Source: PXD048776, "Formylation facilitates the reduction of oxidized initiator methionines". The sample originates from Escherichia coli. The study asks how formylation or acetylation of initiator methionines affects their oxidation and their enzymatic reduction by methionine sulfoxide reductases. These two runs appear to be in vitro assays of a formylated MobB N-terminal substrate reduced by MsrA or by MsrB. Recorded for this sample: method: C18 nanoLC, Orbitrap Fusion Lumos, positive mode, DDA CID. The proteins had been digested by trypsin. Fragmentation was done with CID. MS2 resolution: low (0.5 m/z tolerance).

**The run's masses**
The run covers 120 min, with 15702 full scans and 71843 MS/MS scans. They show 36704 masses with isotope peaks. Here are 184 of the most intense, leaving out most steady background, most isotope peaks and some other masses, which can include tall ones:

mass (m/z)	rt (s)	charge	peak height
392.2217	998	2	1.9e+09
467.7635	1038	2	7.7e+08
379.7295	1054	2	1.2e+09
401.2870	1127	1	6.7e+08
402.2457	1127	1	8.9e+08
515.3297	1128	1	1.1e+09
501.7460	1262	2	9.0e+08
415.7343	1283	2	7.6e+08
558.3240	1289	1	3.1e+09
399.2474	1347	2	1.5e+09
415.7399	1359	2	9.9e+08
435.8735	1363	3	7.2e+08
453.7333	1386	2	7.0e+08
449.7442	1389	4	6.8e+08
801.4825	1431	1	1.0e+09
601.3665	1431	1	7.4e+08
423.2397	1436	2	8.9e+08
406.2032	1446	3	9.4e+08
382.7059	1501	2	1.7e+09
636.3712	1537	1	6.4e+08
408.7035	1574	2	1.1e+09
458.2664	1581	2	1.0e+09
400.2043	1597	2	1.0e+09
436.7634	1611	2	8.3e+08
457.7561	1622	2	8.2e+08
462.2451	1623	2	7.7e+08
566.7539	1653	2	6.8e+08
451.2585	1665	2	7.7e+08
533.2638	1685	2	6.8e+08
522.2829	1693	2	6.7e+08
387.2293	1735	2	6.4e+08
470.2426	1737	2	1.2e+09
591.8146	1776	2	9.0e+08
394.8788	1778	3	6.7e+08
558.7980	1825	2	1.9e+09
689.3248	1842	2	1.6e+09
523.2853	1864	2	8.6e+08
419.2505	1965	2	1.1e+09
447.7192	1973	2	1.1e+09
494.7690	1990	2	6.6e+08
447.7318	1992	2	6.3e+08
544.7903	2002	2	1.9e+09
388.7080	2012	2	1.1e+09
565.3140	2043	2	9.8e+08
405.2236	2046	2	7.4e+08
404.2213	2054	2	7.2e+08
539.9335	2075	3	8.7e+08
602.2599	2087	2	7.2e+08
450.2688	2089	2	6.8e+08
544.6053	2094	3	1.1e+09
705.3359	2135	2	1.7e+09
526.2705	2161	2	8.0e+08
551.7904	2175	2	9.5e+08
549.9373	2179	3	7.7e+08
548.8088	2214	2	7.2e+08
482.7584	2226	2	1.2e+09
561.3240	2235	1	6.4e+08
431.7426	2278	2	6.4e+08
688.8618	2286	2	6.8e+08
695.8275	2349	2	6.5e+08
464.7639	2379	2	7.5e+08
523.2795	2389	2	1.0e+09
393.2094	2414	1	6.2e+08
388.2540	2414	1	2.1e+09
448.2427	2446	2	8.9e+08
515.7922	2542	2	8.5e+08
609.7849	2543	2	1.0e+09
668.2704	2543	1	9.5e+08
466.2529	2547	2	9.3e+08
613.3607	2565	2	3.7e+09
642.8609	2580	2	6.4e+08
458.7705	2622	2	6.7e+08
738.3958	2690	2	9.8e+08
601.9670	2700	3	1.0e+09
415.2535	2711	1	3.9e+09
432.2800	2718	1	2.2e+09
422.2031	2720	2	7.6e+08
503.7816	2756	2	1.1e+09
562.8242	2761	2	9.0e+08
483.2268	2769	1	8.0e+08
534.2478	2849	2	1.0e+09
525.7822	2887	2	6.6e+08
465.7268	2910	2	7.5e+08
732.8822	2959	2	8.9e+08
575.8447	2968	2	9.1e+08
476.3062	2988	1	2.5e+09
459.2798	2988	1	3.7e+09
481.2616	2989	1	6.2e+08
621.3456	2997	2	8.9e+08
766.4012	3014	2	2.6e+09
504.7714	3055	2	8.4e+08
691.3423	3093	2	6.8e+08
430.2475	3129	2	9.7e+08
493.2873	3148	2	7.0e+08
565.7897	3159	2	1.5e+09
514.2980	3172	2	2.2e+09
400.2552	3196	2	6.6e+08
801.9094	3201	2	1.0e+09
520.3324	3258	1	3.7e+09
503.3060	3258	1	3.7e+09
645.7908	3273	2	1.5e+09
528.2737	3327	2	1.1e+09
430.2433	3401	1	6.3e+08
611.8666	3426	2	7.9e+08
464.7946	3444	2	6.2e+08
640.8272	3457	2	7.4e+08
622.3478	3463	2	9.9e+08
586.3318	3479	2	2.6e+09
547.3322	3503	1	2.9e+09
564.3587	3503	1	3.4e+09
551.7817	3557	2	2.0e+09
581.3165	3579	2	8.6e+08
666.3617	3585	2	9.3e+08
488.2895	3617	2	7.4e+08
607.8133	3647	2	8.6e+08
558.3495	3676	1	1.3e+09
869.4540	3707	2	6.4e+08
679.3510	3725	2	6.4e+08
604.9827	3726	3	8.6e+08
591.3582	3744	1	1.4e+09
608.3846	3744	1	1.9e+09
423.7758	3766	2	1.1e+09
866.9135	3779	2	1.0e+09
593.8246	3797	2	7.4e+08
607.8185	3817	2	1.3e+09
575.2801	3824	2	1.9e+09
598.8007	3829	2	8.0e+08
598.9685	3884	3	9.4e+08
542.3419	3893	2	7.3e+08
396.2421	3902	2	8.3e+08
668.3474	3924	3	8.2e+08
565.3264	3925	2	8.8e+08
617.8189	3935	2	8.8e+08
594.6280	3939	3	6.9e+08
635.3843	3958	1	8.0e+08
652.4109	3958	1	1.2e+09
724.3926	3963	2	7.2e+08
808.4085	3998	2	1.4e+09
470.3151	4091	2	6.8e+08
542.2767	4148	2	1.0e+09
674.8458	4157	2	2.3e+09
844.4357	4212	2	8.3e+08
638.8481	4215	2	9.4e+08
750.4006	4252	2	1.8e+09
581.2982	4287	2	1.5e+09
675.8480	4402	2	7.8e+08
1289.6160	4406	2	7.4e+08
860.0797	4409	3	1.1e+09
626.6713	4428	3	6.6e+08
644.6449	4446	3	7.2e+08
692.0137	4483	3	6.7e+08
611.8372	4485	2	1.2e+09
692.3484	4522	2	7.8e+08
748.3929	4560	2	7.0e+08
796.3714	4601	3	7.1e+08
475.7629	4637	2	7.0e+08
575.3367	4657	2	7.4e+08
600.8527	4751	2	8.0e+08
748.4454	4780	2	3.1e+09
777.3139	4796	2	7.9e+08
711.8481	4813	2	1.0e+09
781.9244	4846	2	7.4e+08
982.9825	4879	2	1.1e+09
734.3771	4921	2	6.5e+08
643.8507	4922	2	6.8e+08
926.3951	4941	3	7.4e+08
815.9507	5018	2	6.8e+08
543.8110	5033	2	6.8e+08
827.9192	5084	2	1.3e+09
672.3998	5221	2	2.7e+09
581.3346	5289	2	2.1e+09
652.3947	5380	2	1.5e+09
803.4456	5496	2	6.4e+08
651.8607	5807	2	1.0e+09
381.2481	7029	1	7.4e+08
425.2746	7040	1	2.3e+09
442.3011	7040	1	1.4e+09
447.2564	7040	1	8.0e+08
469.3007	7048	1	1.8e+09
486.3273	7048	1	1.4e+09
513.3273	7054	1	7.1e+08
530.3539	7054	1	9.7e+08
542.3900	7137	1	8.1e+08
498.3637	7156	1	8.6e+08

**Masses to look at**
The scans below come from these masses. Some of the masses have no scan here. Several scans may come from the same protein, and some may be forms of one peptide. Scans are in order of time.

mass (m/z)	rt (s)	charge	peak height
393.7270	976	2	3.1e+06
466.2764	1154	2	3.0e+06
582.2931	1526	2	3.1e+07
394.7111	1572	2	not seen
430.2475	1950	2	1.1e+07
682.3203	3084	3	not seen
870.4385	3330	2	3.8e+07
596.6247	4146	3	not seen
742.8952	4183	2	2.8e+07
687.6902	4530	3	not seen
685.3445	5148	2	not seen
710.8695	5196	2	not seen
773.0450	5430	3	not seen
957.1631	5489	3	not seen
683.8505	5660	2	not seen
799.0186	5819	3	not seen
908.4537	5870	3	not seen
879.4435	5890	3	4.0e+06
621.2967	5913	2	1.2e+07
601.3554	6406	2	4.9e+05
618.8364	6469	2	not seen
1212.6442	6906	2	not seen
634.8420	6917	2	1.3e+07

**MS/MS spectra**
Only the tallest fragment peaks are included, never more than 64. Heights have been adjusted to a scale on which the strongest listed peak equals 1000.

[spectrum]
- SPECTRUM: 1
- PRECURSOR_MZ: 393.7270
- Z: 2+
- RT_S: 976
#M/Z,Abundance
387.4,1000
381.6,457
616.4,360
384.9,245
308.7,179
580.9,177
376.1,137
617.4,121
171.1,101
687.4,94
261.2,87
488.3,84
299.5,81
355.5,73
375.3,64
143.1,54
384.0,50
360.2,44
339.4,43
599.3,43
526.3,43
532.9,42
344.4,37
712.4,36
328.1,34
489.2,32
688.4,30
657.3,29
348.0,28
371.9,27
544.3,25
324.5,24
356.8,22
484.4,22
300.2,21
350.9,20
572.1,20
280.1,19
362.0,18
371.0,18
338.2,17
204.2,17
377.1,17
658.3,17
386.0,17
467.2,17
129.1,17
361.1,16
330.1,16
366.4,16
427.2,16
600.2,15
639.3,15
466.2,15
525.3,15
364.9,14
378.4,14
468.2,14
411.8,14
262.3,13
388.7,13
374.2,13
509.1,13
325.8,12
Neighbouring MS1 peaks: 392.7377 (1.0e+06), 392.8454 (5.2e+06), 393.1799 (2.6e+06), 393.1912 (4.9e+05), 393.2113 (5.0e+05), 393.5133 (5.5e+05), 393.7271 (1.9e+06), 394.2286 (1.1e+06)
Peak identities: [(375.3, "y3 +AER"), (488.3, "y4 +L"), (616.4, "y5 +Q"), (308.7, "y5++"), (687.4, "y6 +A"), (344.4, "y6++"), (171.1, "b2 +VA"), (599.3, "y5-NH3"), (143.1, "a2"), (384.9, "precursor-H2O++"), (489.2, "y4 13C"), (600.2, "y5-NH3 13C"), (617.4, "y5 13C"), (688.4, "y6 13C")]
Candidates:
1. VAQLAER (90%)

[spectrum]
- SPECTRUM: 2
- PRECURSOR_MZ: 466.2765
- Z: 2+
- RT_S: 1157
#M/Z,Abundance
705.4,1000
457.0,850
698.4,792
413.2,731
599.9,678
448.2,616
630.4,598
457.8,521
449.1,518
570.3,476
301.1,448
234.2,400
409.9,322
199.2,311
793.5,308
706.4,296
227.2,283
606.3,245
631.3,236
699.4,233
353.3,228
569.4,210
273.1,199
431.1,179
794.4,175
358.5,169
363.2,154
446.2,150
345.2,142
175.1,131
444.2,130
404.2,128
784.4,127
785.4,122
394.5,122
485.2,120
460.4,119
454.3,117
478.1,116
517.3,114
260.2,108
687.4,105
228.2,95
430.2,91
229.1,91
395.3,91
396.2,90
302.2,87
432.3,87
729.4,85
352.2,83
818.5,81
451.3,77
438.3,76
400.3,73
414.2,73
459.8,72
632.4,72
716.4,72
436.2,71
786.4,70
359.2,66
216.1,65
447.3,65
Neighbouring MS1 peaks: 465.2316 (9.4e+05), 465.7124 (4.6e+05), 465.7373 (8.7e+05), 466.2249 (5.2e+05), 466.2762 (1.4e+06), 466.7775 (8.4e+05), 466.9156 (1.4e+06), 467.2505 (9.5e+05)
Peak identities: [(234.2, "y2 +SK"), (363.2, "y3 +E"), (478.1, "y4 +D"), (606.3, "y5 +K"), (705.4, "y6 +V"), (353.3, "y6++"), (818.5, "y7 +L"), (409.9, "y7++"), (227.2, "b2 +IL"), (454.3, "b4 +VK"), (569.4, "b5 +D"), (698.4, "b6 +E"), (216.1, "y2-H2O"), (345.2, "y3-H2O"), (687.4, "y6-H2O"), (436.2, "b4-H2O"), (199.2, "a2"), (457.0, "precursor-H2O++"), (699.4, "b6 13C"), (706.4, "y6 13C")]
Candidates:
1. ILVKDESK (99%)

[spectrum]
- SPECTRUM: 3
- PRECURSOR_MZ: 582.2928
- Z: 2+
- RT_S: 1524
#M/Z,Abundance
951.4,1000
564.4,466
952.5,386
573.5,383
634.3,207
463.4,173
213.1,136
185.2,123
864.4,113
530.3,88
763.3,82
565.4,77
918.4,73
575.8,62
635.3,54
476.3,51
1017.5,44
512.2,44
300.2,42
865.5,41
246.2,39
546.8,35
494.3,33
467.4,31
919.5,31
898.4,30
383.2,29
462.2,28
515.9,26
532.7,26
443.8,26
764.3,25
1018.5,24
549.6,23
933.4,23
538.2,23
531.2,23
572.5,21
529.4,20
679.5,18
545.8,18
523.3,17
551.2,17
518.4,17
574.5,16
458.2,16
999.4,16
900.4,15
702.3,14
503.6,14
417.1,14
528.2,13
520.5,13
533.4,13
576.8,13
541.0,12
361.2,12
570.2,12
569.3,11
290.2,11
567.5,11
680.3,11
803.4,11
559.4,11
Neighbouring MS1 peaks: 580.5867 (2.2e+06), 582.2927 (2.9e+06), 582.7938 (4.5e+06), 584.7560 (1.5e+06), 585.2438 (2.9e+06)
Peak identities: [(246.2, "y2 +VK"), (361.2, "y3 +D"), (462.2, "y4 +T"), (634.3, "y6 +GD"), (763.3, "y7 +E"), (864.4, "y8 +T"), (951.4, "y9 +S"), (476.3, "y9++"), (213.1, "b2 +VI"), (300.2, "b3 +S"), (530.3, "b5 +TE"), (918.4, "b9"), (1017.5, "b10 +V"), (933.4, "y9-H2O"), (383.2, "b4-H2O"), (512.2, "b5-H2O"), (185.2, "a2"), (573.5, "precursor-H2O++"), (531.2, "b5 13C"), (635.3, "y6 13C"), (764.3, "y7 13C"), (865.5, "y8 13C"), (919.5, "b9 13C"), (952.5, "y9 13C"), (1018.5, "b10 13C")]
Candidates:
1. VISTEGDTDVK (99%)

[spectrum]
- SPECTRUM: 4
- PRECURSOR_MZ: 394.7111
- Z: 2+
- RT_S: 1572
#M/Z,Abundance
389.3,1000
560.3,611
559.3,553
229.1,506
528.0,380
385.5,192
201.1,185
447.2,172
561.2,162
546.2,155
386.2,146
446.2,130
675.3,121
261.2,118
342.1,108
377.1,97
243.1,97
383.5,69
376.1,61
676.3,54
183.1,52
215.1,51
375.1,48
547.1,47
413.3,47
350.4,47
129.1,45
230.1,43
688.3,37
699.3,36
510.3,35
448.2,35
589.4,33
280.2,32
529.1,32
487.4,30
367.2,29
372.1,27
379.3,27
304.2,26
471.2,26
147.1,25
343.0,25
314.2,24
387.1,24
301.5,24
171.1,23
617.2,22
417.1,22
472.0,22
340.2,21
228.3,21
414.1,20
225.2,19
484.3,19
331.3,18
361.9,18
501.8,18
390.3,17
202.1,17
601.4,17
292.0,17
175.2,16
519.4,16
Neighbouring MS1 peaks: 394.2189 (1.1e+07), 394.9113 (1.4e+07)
Peak identities: [(147.1, "y1 +K"), (261.2, "y2 +N"), (376.1, "y3 +D"), (447.2, "y4 +A"), (560.3, "y5 +I"), (675.3, "y6 +D"), (229.1, "b2 +ID"), (342.1, "b3 +I"), (413.3, "b4 +A"), (129.1, "y1-H2O"), (243.1, "y2-H2O"), (510.3, "b5-H2O"), (201.1, "a2"), (314.2, "a3"), (385.5, "precursor-H2O++"), (448.2, "y4 13C"), (561.2, "y5 13C"), (676.3, "y6 13C")]
Candidates:
1. IDIADNK (99%)

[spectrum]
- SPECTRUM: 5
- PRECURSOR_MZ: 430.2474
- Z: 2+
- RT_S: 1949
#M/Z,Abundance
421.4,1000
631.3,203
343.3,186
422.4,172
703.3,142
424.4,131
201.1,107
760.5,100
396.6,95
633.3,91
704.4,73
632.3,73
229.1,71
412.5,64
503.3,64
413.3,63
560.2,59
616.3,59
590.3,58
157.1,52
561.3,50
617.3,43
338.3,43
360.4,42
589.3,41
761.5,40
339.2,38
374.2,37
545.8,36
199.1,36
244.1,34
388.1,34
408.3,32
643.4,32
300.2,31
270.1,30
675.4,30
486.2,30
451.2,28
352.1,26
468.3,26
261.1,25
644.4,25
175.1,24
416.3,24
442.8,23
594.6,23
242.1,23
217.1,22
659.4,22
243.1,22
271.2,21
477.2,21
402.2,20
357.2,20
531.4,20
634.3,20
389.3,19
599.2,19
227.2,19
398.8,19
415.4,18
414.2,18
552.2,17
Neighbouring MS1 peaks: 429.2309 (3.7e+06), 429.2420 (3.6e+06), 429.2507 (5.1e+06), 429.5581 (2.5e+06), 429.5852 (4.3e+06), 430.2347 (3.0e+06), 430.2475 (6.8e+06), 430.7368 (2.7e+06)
Peak identities: [(261.1, "y2 +NK"), (374.2, "y3 +I"), (503.3, "y4 +E"), (616.3, "y5 +L"), (703.3, "y6 +S"), (760.5, "y7 +G"), (157.1, "b2 +VG"), (343.3, "y6-H2O++"), (468.3, "b5-H2O"), (421.4, "precursor-H2O++"), (704.4, "y6 13C"), (761.5, "y7 13C")]
Candidates:
1. VGSLEINK (99%)

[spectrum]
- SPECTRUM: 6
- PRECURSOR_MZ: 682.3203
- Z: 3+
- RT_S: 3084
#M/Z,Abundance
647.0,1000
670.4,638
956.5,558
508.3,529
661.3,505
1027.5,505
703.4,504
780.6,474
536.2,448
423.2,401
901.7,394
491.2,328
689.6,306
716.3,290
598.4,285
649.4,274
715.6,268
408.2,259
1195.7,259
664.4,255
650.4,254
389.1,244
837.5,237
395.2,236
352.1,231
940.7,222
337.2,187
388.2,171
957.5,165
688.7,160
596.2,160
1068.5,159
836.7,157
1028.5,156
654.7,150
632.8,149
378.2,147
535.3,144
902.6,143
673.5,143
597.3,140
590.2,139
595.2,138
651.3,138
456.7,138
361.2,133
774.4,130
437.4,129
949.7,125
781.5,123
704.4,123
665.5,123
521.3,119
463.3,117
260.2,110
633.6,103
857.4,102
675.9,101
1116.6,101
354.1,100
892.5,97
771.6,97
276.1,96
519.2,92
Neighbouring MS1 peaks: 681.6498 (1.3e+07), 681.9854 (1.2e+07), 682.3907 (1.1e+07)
Peak identities: nothing assigned
Candidates: unidentified

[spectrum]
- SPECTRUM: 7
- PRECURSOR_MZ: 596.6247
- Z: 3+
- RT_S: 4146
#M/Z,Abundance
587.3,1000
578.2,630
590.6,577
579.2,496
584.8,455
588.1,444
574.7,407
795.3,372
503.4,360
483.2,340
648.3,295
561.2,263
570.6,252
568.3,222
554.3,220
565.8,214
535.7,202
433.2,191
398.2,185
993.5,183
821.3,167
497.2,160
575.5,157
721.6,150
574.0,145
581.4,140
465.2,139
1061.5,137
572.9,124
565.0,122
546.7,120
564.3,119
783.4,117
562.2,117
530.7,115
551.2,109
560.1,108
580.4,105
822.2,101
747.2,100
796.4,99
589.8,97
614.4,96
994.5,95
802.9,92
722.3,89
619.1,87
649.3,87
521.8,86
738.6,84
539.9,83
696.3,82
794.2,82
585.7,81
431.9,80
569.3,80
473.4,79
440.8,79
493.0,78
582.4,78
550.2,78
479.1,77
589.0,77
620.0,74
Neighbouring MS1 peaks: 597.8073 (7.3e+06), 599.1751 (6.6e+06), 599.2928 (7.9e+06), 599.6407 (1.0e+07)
Peak identities: [(433.2, "y4"), (561.2, "y5 +Q"), (648.3, "y6 +S"), (795.3, "y7 +F"), (503.4, "y9++ +PL"), (546.7, "y10++ +S"), (696.3, "b6"), (440.8, "b8++ +SP"), (993.5, "b9 +L"), (497.2, "b9++"), (570.6, "b10++ +F"), (614.4, "b11++ +S"), (821.3, "b15++ or y15++"), (590.6, "precursor-H2O+++"), (562.2, "y5 13C"), (649.3, "y6 13C"), (796.4, "y7 13C"), (994.5, "b9 13C")]
Candidates:
1. FFNGETSPLFSQSQAK (99%)

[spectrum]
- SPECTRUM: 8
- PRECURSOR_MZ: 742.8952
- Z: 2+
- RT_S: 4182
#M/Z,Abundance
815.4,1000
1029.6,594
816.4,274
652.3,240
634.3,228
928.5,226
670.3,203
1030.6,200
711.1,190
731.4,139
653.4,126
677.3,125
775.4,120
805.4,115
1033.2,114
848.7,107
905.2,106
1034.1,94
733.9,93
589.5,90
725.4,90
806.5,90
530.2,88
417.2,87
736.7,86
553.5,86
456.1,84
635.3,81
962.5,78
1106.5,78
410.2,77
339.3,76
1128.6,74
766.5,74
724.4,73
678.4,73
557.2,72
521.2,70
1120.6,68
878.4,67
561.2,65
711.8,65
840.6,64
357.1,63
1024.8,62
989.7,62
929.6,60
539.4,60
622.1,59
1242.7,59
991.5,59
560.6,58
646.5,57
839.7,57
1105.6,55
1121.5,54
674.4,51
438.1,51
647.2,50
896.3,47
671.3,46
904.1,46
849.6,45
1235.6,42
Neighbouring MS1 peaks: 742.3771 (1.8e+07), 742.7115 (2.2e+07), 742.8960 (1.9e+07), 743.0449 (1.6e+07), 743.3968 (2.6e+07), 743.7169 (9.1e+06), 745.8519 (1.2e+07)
Peak identities: [(589.5, "y5"), (815.4, "y7 +PE"), (928.5, "y8 +L"), (1029.6, "y9 +T"), (1128.6, "y10 +V"), (1242.7, "y11 +N"), (357.1, "b3 +ELN"), (456.1, "b4 +V"), (557.2, "b5 +T"), (670.3, "b6 +L"), (339.3, "b3-H2O"), (539.4, "b5-H2O"), (652.3, "b6-H2O"), (878.4, "b8-H2O"), (733.9, "precursor-H2O++"), (671.3, "b6 13C"), (816.4, "y7 13C"), (929.6, "y8 13C"), (1030.6, "y9 13C")]
Candidates:
1. ELNVTLPEAEELK (99%)

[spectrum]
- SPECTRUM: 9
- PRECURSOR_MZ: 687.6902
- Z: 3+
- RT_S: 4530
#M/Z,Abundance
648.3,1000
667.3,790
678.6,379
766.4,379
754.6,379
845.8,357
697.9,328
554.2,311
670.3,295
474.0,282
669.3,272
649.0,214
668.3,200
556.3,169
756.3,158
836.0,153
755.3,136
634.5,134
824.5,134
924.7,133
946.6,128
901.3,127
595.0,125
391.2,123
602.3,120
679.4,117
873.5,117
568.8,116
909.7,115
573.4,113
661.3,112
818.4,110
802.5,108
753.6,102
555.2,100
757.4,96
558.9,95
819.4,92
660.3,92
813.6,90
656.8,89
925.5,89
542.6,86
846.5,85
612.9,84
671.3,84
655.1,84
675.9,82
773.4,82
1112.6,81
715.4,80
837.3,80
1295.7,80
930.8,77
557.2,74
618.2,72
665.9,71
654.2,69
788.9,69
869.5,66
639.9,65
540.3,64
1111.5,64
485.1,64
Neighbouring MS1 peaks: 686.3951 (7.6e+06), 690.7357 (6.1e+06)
Peak identities: [(391.2, "y3 +M[Oxidation]PK"), (554.2, "y4 +Y"), (667.3, "y5 +I"), (766.4, "y6 +V"), (837.3, "y7 +A"), (540.3, "y9++ +QN"), (568.8, "y10++ +G"), (753.6, "y13++ +QQL"), (788.9, "y14++ +A"), (824.5, "y15++ +A"), (485.1, "b5"), (556.3, "b6 +A"), (612.9, "b12++"), (1295.7, "b13 +A"), (648.3, "b13++"), (697.9, "b14++ +V"), (754.6, "b15++ +I"), (836.0, "b16++ +Y"), (909.7, "b17++ +M[Oxidation]"), (555.2, "y4 13C"), (557.2, "b6 13C"), (668.3, "y5 13C")]
Candidates:
1. GVAWAAQQLGQNAVIYM[Oxidation]PK (99%)

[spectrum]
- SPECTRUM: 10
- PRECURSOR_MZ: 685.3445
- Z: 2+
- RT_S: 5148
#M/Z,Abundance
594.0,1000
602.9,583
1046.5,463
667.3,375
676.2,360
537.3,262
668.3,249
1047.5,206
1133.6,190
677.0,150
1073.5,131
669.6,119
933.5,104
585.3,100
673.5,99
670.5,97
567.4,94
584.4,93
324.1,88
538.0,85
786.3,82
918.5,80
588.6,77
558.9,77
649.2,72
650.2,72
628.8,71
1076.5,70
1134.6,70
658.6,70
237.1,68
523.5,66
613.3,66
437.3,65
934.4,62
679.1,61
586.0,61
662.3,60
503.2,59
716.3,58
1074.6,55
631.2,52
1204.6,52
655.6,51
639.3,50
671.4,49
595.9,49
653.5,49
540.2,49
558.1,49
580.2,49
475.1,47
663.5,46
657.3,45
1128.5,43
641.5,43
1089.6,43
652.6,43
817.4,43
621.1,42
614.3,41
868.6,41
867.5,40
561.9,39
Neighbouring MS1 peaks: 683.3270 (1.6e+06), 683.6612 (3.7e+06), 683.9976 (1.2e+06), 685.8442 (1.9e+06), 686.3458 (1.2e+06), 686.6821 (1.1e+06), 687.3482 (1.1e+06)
Peak identities: [(237.1, "y2 +AF"), (324.1, "y3 +S"), (437.3, "y4 +L"), (584.4, "y5 +F"), (867.5, "y8 +GPE"), (1128.5, "y10 +NM[Oxidation]"), (503.2, "b4"), (657.3, "b6 +GP"), (786.3, "b7 +E"), (933.5, "b8 +F"), (1046.5, "b9 +L"), (1133.6, "b10 +S"), (1204.6, "b11 +A"), (602.9, "b11++"), (639.3, "b6-H2O"), (594.0, "b11-H2O++"), (567.4, "b10++ or y5-NH3"), (676.2, "precursor-H2O++"), (934.4, "b8 13C"), (1047.5, "b9 13C"), (1134.6, "b10 13C")]
Candidates:
1. KLNM[Oxidation]GPEFLSAF (99%)

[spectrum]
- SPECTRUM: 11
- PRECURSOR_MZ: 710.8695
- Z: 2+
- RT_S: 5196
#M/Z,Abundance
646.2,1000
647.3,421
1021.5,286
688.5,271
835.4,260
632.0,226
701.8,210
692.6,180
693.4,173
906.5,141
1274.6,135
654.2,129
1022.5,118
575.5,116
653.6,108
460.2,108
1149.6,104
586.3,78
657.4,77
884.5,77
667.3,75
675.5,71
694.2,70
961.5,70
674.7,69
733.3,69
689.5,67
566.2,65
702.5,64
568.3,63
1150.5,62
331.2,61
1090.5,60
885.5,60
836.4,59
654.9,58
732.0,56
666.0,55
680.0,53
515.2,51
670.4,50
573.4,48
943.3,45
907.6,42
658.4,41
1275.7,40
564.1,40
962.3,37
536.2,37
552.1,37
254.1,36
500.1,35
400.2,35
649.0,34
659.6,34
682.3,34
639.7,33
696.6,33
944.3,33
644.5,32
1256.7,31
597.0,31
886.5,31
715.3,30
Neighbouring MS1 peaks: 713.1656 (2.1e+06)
Peak identities: [(331.2, "y3 +ALK"), (460.2, "y4 +E"), (573.4, "y5 +L"), (688.5, "y6 +D"), (835.4, "y7 +F"), (906.5, "y8 +A"), (1021.5, "y9 +D"), (1149.6, "y10 +Q"), (575.5, "y10++"), (632.0, "y11++ +L"), (682.3, "y12++ +T"), (400.2, "b4"), (515.2, "b5 +D"), (586.3, "b6 +A"), (733.3, "b7 +F"), (961.5, "b9 +DL"), (1090.5, "b10 +E"), (1274.6, "b12 +AL"), (670.4, "y6-H2O"), (254.1, "b3-H2O"), (568.3, "b6-H2O"), (715.3, "b7-H2O"), (701.8, "precursor-H2O++"), (689.5, "y6 13C"), (836.4, "y7 13C"), (907.6, "y8 13C"), (962.3, "b9 13C"), (1022.5, "y9 13C"), (1150.5, "y10 13C"), (1275.7, "b12 13C")]
Candidates:
1. GTLQDAFDLEALK (99%)

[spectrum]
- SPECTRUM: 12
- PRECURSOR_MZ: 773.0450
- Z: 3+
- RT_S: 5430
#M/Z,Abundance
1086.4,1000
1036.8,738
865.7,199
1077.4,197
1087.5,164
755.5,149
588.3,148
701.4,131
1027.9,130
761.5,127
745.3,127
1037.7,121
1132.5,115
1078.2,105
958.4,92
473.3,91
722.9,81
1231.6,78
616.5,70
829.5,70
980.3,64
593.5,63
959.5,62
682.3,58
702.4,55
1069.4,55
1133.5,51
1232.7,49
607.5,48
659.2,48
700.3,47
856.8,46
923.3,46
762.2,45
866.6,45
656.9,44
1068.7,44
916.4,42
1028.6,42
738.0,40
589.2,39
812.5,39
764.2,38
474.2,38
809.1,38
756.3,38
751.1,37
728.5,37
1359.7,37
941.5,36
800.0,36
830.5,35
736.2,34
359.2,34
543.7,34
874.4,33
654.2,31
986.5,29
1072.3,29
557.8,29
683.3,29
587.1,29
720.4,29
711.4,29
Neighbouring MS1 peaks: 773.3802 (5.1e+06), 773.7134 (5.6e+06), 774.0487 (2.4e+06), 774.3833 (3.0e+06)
Peak identities: [(359.2, "y3 +LVK"), (473.3, "y4 +N"), (588.3, "y5 +D"), (701.4, "y6 +L"), (829.5, "y7 +Q"), (958.4, "y8 +E"), (593.5, "y10++ +VQ"), (700.3, "b6"), (916.4, "b8 +SE"), (1132.5, "b10 +SE"), (1231.6, "b11 +V"), (1359.7, "b12 +Q"), (745.3, "b13++ +E"), (1036.8, "b18++"), (941.5, "y8-NH3"), (682.3, "b6-H2O"), (865.7, "b15++ or y15++"), (1027.9, "b18-H2O++ or b18-NH3++"), (1077.4, "b19-H2O++ or b19-NH3++"), (1086.4, "y9 or b19++"), (474.2, "y4 13C"), (589.2, "y5 13C"), (702.4, "y6 13C"), (830.5, "y7 13C"), (959.5, "y8 13C"), (1133.5, "b10 13C"), (1232.7, "b11 13C")]
Candidates:
1. EPVM[Oxidation]NLSESEVQEQLDNLVK (99%)

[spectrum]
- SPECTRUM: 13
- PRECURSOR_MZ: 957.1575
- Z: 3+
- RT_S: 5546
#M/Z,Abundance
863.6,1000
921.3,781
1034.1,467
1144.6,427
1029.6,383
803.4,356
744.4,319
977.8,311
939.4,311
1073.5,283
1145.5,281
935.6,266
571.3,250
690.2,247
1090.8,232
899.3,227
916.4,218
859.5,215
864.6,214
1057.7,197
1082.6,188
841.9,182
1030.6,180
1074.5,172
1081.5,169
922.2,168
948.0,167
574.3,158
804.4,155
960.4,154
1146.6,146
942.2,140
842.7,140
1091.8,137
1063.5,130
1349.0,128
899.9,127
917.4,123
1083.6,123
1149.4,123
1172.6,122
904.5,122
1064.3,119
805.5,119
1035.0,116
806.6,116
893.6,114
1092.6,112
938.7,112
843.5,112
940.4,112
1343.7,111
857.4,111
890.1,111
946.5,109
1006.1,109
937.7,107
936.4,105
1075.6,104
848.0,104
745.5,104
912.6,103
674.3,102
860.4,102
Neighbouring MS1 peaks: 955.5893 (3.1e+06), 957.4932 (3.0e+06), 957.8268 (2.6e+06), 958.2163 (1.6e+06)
Peak identities: [(574.3, "y5"), (744.4, "y7 +GL"), (859.5, "y8 +D"), (960.4, "y9 +T"), (1073.5, "y10 +I"), (1172.6, "y11 +V"), (863.6, "y16++"), (921.3, "y17++ +D"), (977.8, "y18++ +L"), (1034.1, "y19++ +I"), (1090.8, "y20++ +I"), (690.2, "b6"), (803.4, "b7 +I"), (916.4, "b8 +I"), (1029.6, "b9 +L"), (1144.6, "b10 +D"), (1006.1, "b18++"), (1063.5, "b19++ +D"), (890.1, "b16-H2O++"), (745.5, "y7 13C"), (804.4, "b7 13C"), (860.4, "y8 13C"), (917.4, "b8 13C"), (1030.6, "b9 13C"), (1074.5, "y10 13C"), (1145.5, "b10 13C")]
Candidates:
1. M[Oxidation]KDDAIIILDPVNQDVITDGLNN[Deamidated]GIR (80%)
2. M[Oxidation]KDDAIIILDPVNQDVITDGLN[Deamidated]NGIR (15%)
The peaks do not settle the modification site.

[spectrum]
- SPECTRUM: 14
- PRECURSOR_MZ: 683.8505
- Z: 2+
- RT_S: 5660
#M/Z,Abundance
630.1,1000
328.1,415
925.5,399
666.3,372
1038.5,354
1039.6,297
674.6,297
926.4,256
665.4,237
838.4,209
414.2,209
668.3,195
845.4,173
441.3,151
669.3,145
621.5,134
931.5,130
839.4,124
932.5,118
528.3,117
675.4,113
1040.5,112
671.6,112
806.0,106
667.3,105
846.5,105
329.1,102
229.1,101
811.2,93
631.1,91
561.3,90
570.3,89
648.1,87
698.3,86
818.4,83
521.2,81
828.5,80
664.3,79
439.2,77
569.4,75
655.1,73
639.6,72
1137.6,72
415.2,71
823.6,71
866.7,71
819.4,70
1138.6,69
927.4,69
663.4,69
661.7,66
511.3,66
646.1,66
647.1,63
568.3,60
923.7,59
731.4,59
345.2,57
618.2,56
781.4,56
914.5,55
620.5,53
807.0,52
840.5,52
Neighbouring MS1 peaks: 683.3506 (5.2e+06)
Peak identities: nothing assigned
Candidates: no confident match

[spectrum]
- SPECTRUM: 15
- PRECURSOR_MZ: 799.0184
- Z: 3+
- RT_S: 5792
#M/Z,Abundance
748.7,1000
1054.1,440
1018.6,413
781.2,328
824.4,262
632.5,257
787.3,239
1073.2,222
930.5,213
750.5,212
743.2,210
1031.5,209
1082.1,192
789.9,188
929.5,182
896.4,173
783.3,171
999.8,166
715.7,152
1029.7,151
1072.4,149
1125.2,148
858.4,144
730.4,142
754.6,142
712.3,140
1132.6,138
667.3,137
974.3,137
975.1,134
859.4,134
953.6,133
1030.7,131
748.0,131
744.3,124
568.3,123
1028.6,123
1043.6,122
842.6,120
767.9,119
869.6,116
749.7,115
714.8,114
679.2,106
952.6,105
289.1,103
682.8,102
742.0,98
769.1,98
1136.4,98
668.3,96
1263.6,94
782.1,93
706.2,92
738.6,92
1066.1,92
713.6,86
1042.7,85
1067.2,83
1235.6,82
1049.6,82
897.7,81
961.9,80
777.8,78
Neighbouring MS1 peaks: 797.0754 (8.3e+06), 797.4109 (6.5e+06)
Peak identities: [(289.1, "y2 +NR"), (1031.5, "y9"), (1136.4, "b9"), (1235.6, "b10 +V"), (682.8, "b11++ +E"), (961.9, "b16++"), (1018.6, "b17++ +L"), (1054.1, "b18++ +A"), (712.3, "y6-H2O"), (767.9, "b13-H2O++"), (730.4, "y6 or y13++")]
Candidates:
1. M[Oxidation]YEFSDM[Oxidation]AEVESTLEQLANR (90%)

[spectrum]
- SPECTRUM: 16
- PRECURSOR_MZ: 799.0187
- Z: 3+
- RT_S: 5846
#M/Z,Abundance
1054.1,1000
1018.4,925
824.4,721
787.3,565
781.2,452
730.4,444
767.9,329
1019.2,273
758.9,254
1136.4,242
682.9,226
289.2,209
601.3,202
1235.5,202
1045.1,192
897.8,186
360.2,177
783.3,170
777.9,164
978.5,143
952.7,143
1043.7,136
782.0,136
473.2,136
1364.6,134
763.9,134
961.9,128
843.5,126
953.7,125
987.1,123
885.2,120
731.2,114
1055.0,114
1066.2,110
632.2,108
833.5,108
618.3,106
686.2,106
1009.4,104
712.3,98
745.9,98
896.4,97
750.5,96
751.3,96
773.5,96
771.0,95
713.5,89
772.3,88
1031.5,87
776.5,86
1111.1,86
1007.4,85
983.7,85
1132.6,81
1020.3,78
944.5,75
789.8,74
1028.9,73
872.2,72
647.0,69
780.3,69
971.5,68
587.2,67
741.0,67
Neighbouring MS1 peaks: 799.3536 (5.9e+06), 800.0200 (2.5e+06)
Same precursor as scan 15. The peaks in common include that scan's b9, b10, b11++, b16++, b17++, b18++, y2 and y9.
Peak identities: [(289.2, "y2 +NR"), (360.2, "y3 +A"), (473.2, "y4 +L"), (601.3, "y5 +Q"), (730.4, "y6 +E"), (843.5, "y7 +L"), (944.5, "y8 +T"), (1031.5, "y9 +S"), (978.5, "y17++"), (587.2, "b4"), (1007.4, "b8"), (1136.4, "b9 +E"), (1235.5, "b10 +V"), (618.3, "b10++"), (1364.6, "b11 +E"), (682.9, "b11++"), (833.5, "b14++ +STL"), (897.8, "b15++ +E"), (961.9, "b16++ +Q"), (1018.4, "b17++ +L"), (1054.1, "b18++ +A"), (1111.1, "b19++ +N"), (767.9, "b13-H2O++"), (824.4, "b14-H2O++"), (1045.1, "b18-H2O++"), (731.2, "y6 13C")]
Candidates:
1. M[Oxidation]YEFSDM[Oxidation]AEVESTLEQLANR (99%)

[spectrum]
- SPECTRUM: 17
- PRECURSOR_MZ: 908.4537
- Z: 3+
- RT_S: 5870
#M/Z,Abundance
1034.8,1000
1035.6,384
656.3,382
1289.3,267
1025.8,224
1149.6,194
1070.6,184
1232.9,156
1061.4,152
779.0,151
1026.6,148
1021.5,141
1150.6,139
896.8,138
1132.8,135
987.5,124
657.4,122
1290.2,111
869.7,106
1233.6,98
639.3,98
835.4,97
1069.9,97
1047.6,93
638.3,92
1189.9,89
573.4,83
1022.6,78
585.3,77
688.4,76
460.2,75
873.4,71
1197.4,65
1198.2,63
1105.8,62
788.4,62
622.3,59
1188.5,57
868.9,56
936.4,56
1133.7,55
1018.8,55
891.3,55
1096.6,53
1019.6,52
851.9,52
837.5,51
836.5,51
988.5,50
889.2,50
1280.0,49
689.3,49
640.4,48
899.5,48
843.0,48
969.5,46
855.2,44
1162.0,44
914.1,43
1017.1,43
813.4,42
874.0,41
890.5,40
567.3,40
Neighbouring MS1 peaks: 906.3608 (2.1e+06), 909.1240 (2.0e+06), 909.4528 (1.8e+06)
Against scan 11, the neutral mass is about 1302.61 Da heavier. Shared peaks include that scan's y4, y5, y6, y7, y9 and y10.
Peak identities: [(460.2, "y4"), (573.4, "y5 +L"), (688.4, "y6 +D"), (835.4, "y7 +F"), (1021.5, "y9 +DA"), (1149.6, "y10 +Q"), (868.9, "y17++"), (1034.8, "y20++ +PSF"), (1069.9, "y21++ +A"), (1105.8, "y22++ +A"), (1198.2, "y24++ +GQ"), (585.3, "b6"), (656.3, "b7 +A"), (987.5, "b10 +PSF"), (851.9, "b18++"), (1132.8, "b23++"), (1232.9, "b25++ +EA"), (1289.3, "b26++ +L"), (567.3, "b6-H2O"), (638.3, "b7-H2O"), (639.3, "b7-NH3"), (969.5, "b10-H2O"), (779.0, "b17-H2O++"), (640.4, "b7-NH3 13C"), (657.4, "b7 13C"), (836.5, "y7 13C"), (988.5, "b10 13C"), (1022.6, "y9 13C"), (1150.6, "y10 13C")]
Candidates:
1. SQLGQAAPSFGGTTGTLQDAFDLEALK (90%)

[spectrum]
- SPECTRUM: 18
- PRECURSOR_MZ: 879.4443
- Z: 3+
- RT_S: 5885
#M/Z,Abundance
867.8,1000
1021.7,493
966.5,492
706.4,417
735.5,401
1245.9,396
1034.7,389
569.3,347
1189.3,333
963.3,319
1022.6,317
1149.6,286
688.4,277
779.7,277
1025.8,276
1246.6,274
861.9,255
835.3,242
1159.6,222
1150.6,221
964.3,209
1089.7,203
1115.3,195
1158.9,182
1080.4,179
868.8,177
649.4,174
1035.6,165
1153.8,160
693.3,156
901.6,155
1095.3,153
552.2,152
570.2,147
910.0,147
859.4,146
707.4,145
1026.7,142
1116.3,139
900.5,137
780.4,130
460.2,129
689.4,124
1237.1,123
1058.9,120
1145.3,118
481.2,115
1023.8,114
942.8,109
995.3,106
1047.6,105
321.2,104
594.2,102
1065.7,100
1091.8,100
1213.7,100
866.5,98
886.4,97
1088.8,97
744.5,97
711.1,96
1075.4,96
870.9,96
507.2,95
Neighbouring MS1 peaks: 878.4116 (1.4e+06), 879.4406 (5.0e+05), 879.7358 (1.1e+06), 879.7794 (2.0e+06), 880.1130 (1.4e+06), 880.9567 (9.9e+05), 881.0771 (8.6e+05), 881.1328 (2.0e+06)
Relative to scan 17, this peptide measures about 87.03 Da lighter. Recurring here: scan 17's y4, y6, y7, y9, y10 and y20++. Shifted by that mass, divided by the ion's charge: that scan's b7 to 569.3 (b6 here), b10 to 900.5 (b9 here), b25++ to 1189.3 (b24++ here), b26++ to 1245.9 (b25++ here).
Peak identities: [(460.2, "y4"), (688.4, "y6 +DL"), (835.3, "y7 +F"), (1021.7, "y9 +DA"), (1149.6, "y10 +Q"), (711.1, "y13++ +GTL"), (942.8, "y18++"), (1034.7, "y20++ +PS"), (569.3, "b6"), (900.5, "b9 +PSF"), (1115.3, "b12 +GGT"), (744.5, "b16++"), (901.6, "b19++ +QDA"), (1153.8, "b23++"), (1189.3, "b24++ +A"), (1245.9, "b25++ +L"), (481.2, "b5-NH3"), (552.2, "b6-NH3"), (649.4, "b7-NH3"), (735.5, "b16-H2O++ or b8-H2O"), (570.2, "b6 13C"), (689.4, "y6 13C"), (1022.6, "y9 13C"), (1116.3, "b12 13C"), (1150.6, "y10 13C")]
Candidates:
1. QLGQAAPSFGGTTGTLQDAFDLEALK (90%)

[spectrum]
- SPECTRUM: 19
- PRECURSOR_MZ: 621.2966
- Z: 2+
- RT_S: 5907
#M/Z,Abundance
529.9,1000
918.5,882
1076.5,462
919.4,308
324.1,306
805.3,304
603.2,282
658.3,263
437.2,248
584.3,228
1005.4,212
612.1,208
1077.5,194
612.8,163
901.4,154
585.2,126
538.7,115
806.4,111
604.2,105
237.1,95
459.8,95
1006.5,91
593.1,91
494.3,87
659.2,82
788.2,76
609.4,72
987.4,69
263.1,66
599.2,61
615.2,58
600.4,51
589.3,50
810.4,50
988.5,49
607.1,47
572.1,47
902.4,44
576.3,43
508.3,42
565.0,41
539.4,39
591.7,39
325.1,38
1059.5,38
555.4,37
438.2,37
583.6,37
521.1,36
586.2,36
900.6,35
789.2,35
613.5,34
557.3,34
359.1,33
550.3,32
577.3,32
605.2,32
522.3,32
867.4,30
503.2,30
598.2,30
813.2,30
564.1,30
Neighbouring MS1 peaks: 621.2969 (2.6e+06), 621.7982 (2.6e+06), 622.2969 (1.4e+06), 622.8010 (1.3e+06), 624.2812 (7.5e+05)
Against scan 10, this peptide measures about 128.10 Da lighter. The peaks in common include scan 10's y2, y3, y4, y5 and y8. Shifted by that mass: that scan's b7 to 658.3 (b6 here), b8 to 805.3 (b7 here), b9 to 918.5 (b8 here), b10 to 1005.4 (b9 here), b11 to 1076.5 (b10 here).
Peak identities: [(237.1, "y2 +AF"), (324.1, "y3 +S"), (437.2, "y4 +L"), (584.3, "y5 +F"), (810.4, "y7 +PE"), (867.4, "y8 +G"), (658.3, "b6"), (805.3, "b7 +F"), (918.5, "b8 +L"), (1005.4, "b9 +S"), (1076.5, "b10 +A"), (788.2, "b7-NH3"), (901.4, "b8-NH3"), (987.4, "b9-H2O"), (1059.5, "b10-NH3"), (612.1, "precursor-H2O++"), (438.2, "y4 13C"), (659.2, "b6 13C"), (789.2, "b7-NH3 13C"), (806.4, "b7 13C"), (902.4, "b8-NH3 13C"), (919.4, "b8 13C"), (1006.5, "b9 13C"), (1077.5, "b10 13C")]
Candidates:
1. LNM[Oxidation]GPEFLSAF (99%)

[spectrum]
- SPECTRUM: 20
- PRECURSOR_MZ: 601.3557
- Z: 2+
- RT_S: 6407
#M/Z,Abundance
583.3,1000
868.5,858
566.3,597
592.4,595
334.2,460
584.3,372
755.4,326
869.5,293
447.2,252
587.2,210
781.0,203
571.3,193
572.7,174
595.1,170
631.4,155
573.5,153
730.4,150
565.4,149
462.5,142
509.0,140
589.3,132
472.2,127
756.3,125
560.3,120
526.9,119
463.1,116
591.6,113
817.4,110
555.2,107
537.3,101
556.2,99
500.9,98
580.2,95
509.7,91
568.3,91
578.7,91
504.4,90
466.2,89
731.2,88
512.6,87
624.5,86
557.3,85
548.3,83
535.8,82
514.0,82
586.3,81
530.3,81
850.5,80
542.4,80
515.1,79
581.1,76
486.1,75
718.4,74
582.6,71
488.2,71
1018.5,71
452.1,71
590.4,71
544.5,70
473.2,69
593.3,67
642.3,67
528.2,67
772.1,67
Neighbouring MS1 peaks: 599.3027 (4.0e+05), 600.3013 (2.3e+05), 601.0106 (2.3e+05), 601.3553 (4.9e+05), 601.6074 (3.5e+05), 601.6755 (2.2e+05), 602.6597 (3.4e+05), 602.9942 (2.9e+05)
Peak identities: [(334.2, "y3 +TTL"), (447.2, "y4 +I"), (560.3, "y5 +L"), (631.4, "y6 +A"), (730.4, "y7 +V"), (472.2, "b5"), (571.3, "b6 +V"), (642.3, "b7 +A"), (755.4, "b8 +L"), (868.5, "b9 +I"), (542.4, "y5-H2O"), (850.5, "b9-H2O"), (592.4, "precursor-H2O++"), (731.2, "y7 13C"), (756.3, "b8 13C"), (869.5, "b9 13C")]
Candidates:
1. LSAAEVALITTL (85%)
2. another sequence or form (15%)

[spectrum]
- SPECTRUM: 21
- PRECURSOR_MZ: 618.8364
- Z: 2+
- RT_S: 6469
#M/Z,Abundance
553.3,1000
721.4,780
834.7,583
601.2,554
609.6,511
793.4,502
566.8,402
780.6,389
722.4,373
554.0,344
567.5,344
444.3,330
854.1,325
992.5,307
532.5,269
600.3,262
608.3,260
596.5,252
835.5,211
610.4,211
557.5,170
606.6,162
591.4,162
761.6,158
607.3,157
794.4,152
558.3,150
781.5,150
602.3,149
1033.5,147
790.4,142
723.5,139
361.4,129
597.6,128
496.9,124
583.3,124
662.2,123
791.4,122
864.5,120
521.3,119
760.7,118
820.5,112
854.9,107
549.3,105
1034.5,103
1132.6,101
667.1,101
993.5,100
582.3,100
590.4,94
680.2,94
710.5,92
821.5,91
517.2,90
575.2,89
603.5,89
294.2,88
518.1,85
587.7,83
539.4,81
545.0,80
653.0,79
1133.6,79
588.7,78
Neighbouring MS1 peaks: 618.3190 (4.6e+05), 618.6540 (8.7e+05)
Peak identities: [(444.3, "y4"), (557.5, "y5 +I"), (680.2, "b7"), (793.4, "b8 +I"), (864.5, "b9 +A"), (992.5, "b10 +Q"), (539.4, "y5-H2O"), (591.4, "b6-H2O"), (662.2, "b7-H2O"), (609.6, "precursor-H2O++"), (794.4, "b8 13C"), (993.5, "b10 13C")]
Candidates:
1. M[Oxidation]LGGAYAIAQLL (90%)

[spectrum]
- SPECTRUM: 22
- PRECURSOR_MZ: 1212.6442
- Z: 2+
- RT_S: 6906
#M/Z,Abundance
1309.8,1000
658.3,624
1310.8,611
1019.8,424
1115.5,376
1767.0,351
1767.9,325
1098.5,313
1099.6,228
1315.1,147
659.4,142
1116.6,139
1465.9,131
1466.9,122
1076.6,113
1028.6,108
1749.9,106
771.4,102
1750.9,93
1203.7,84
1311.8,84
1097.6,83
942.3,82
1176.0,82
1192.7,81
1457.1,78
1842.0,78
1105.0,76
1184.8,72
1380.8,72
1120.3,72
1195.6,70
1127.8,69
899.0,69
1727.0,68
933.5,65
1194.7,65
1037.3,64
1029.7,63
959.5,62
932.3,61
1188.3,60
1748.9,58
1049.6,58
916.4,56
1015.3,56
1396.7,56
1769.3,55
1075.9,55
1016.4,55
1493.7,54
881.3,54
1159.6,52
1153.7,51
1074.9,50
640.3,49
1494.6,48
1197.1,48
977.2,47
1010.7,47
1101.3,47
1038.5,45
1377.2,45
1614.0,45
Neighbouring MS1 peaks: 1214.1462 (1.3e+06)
Peak identities: [(658.3, "y5"), (771.4, "y6 +I"), (1028.6, "y9 +GSL"), (1099.6, "y10 +A"), (1309.8, "y12 +PL"), (1465.9, "y14 +GV"), (1727.0, "y16 +NF"), (1842.0, "y17 +D"), (1019.8, "y19++ +PV"), (1076.6, "y20++ +L"), (959.5, "b9"), (1115.5, "b11 +GV"), (1396.7, "b14 +PLA"), (1767.0, "b18"), (640.3, "y5-H2O"), (1194.7, "y11-H2O"), (942.3, "b9-NH3"), (1097.6, "b11-H2O"), (1098.5, "b11-NH3"), (1195.6, "b12-NH3"), (1748.9, "b18-H2O"), (1749.9, "b18-NH3"), (1203.7, "precursor-H2O++"), (659.4, "y5 13C"), (1029.7, "y9 13C"), (1116.6, "b11 13C"), (1310.8, "y12 13C"), (1466.9, "y14 13C"), (1750.9, "b18-NH3 13C"), (1767.9, "b18 13C")]
Candidates:
1. SGELPVDNFGVPLAGSLIPWIDK (99%)

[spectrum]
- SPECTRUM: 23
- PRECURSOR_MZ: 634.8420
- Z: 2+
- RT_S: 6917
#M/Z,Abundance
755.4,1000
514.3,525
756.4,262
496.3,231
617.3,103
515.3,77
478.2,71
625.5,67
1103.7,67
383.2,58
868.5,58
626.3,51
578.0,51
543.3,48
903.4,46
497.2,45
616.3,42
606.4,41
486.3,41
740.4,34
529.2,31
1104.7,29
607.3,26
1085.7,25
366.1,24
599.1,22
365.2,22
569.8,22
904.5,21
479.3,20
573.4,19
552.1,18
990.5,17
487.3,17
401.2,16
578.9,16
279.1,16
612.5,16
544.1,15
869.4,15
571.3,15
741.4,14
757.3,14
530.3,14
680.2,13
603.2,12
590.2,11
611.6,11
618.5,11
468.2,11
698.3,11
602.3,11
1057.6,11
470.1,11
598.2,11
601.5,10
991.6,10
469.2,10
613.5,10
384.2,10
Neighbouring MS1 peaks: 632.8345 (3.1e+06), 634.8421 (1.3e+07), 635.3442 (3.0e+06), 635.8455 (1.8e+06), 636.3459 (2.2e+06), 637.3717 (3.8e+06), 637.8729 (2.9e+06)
Peak identities: [(366.1, "y3 +SLF"), (529.2, "y4 +Y"), (755.4, "y6 +PE"), (868.5, "y7 +L"), (514.3, "b5"), (740.4, "b7 +PE"), (903.4, "b8 +Y"), (1103.7, "b10 +SL"), (383.2, "b4-H2O"), (496.3, "b5-H2O"), (1085.7, "b10-H2O"), (486.3, "a5"), (384.2, "b4-H2O 13C"), (497.2, "b5-H2O 13C"), (515.3, "b5 13C"), (530.3, "y4 13C"), (741.4, "b7 13C"), (756.4, "y6 13C"), (869.4, "y7 13C"), (904.5, "b8 13C"), (1104.7, "b10 13C")]
Candidates:
1. SLSLLPEYSLF (99%)

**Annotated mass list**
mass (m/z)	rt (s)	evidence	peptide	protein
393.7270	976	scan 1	VAQLAER	a variant or close relative of ykgG
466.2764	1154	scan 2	ILVKDESK	ygeX
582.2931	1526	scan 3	VISTEGDTDVK	ygeX
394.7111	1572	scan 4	IDIADNK	ygeX
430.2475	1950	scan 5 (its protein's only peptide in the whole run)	VGSLEINK	nhaA (rests on one peptide)
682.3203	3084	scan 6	no label	-
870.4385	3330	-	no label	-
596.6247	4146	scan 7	FFNGETSPLFSQSQAK	ygeX
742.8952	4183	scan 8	ELNVTLPEAEELK	minE
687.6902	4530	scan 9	GVAWAAQQLGQNAVIYM[Oxidation]PK	ygeX
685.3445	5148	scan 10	KLNM[Oxidation]GPEFLSAF	asd
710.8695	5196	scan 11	GTLQDAFDLEALK	asd
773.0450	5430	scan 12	EPVM[Oxidation]NLSESEVQEQLDNLVK	yceH
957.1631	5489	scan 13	M[Oxidation]KDDAIIILDPVNQDVITDGLNN[Deamidated]GIR (site uncertain)	asd
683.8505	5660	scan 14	no label	-
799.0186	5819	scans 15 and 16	M[Oxidation]YEFSDM[Oxidation]AEVESTLEQLANR	yceH
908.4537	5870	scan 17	SQLGQAAPSFGGTTGTLQDAFDLEALK	asd
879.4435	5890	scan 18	QLGQAAPSFGGTTGTLQDAFDLEALK	asd
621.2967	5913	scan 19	LNM[Oxidation]GPEFLSAF	asd
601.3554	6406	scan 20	LSAAEVALITTL	yceH
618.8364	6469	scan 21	M[Oxidation]LGGAYAIAQLL	ygeX
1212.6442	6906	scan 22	SGELPVDNFGVPLAGSLIPWIDK	asd
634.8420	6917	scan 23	SLSLLPEYSLF	ykgG

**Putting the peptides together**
- Scans 1 and 23: 2 peptides of Uncharacterized protein YkgG (ykgG, P77433) or of its close relatives.
- Scans 2, 3, 4, 7, 9 and 21: 6 peptides of Diaminopropionate ammonia-lyase (ygeX, P66901). These scans cover residues 8-30, 62-69, 78-89, 126-144 and 373-383 of its 398 residues.
- Scans 10, 11, 13, 17, 18, 19 and 22: 7 peptides of Aspartate-semialdehyde dehydrogenase (asd, P0A9R0). These scans cover residues 38-64, 103-128, 210-232 and 334-345 of its 367 residues.
- Scans 12, 15, 16 and 20: 3 peptides of UPF0502 protein YceH (yceH, P29217). These scans cover residues 45-64, 95-106 and 124-143 of its 215 residues.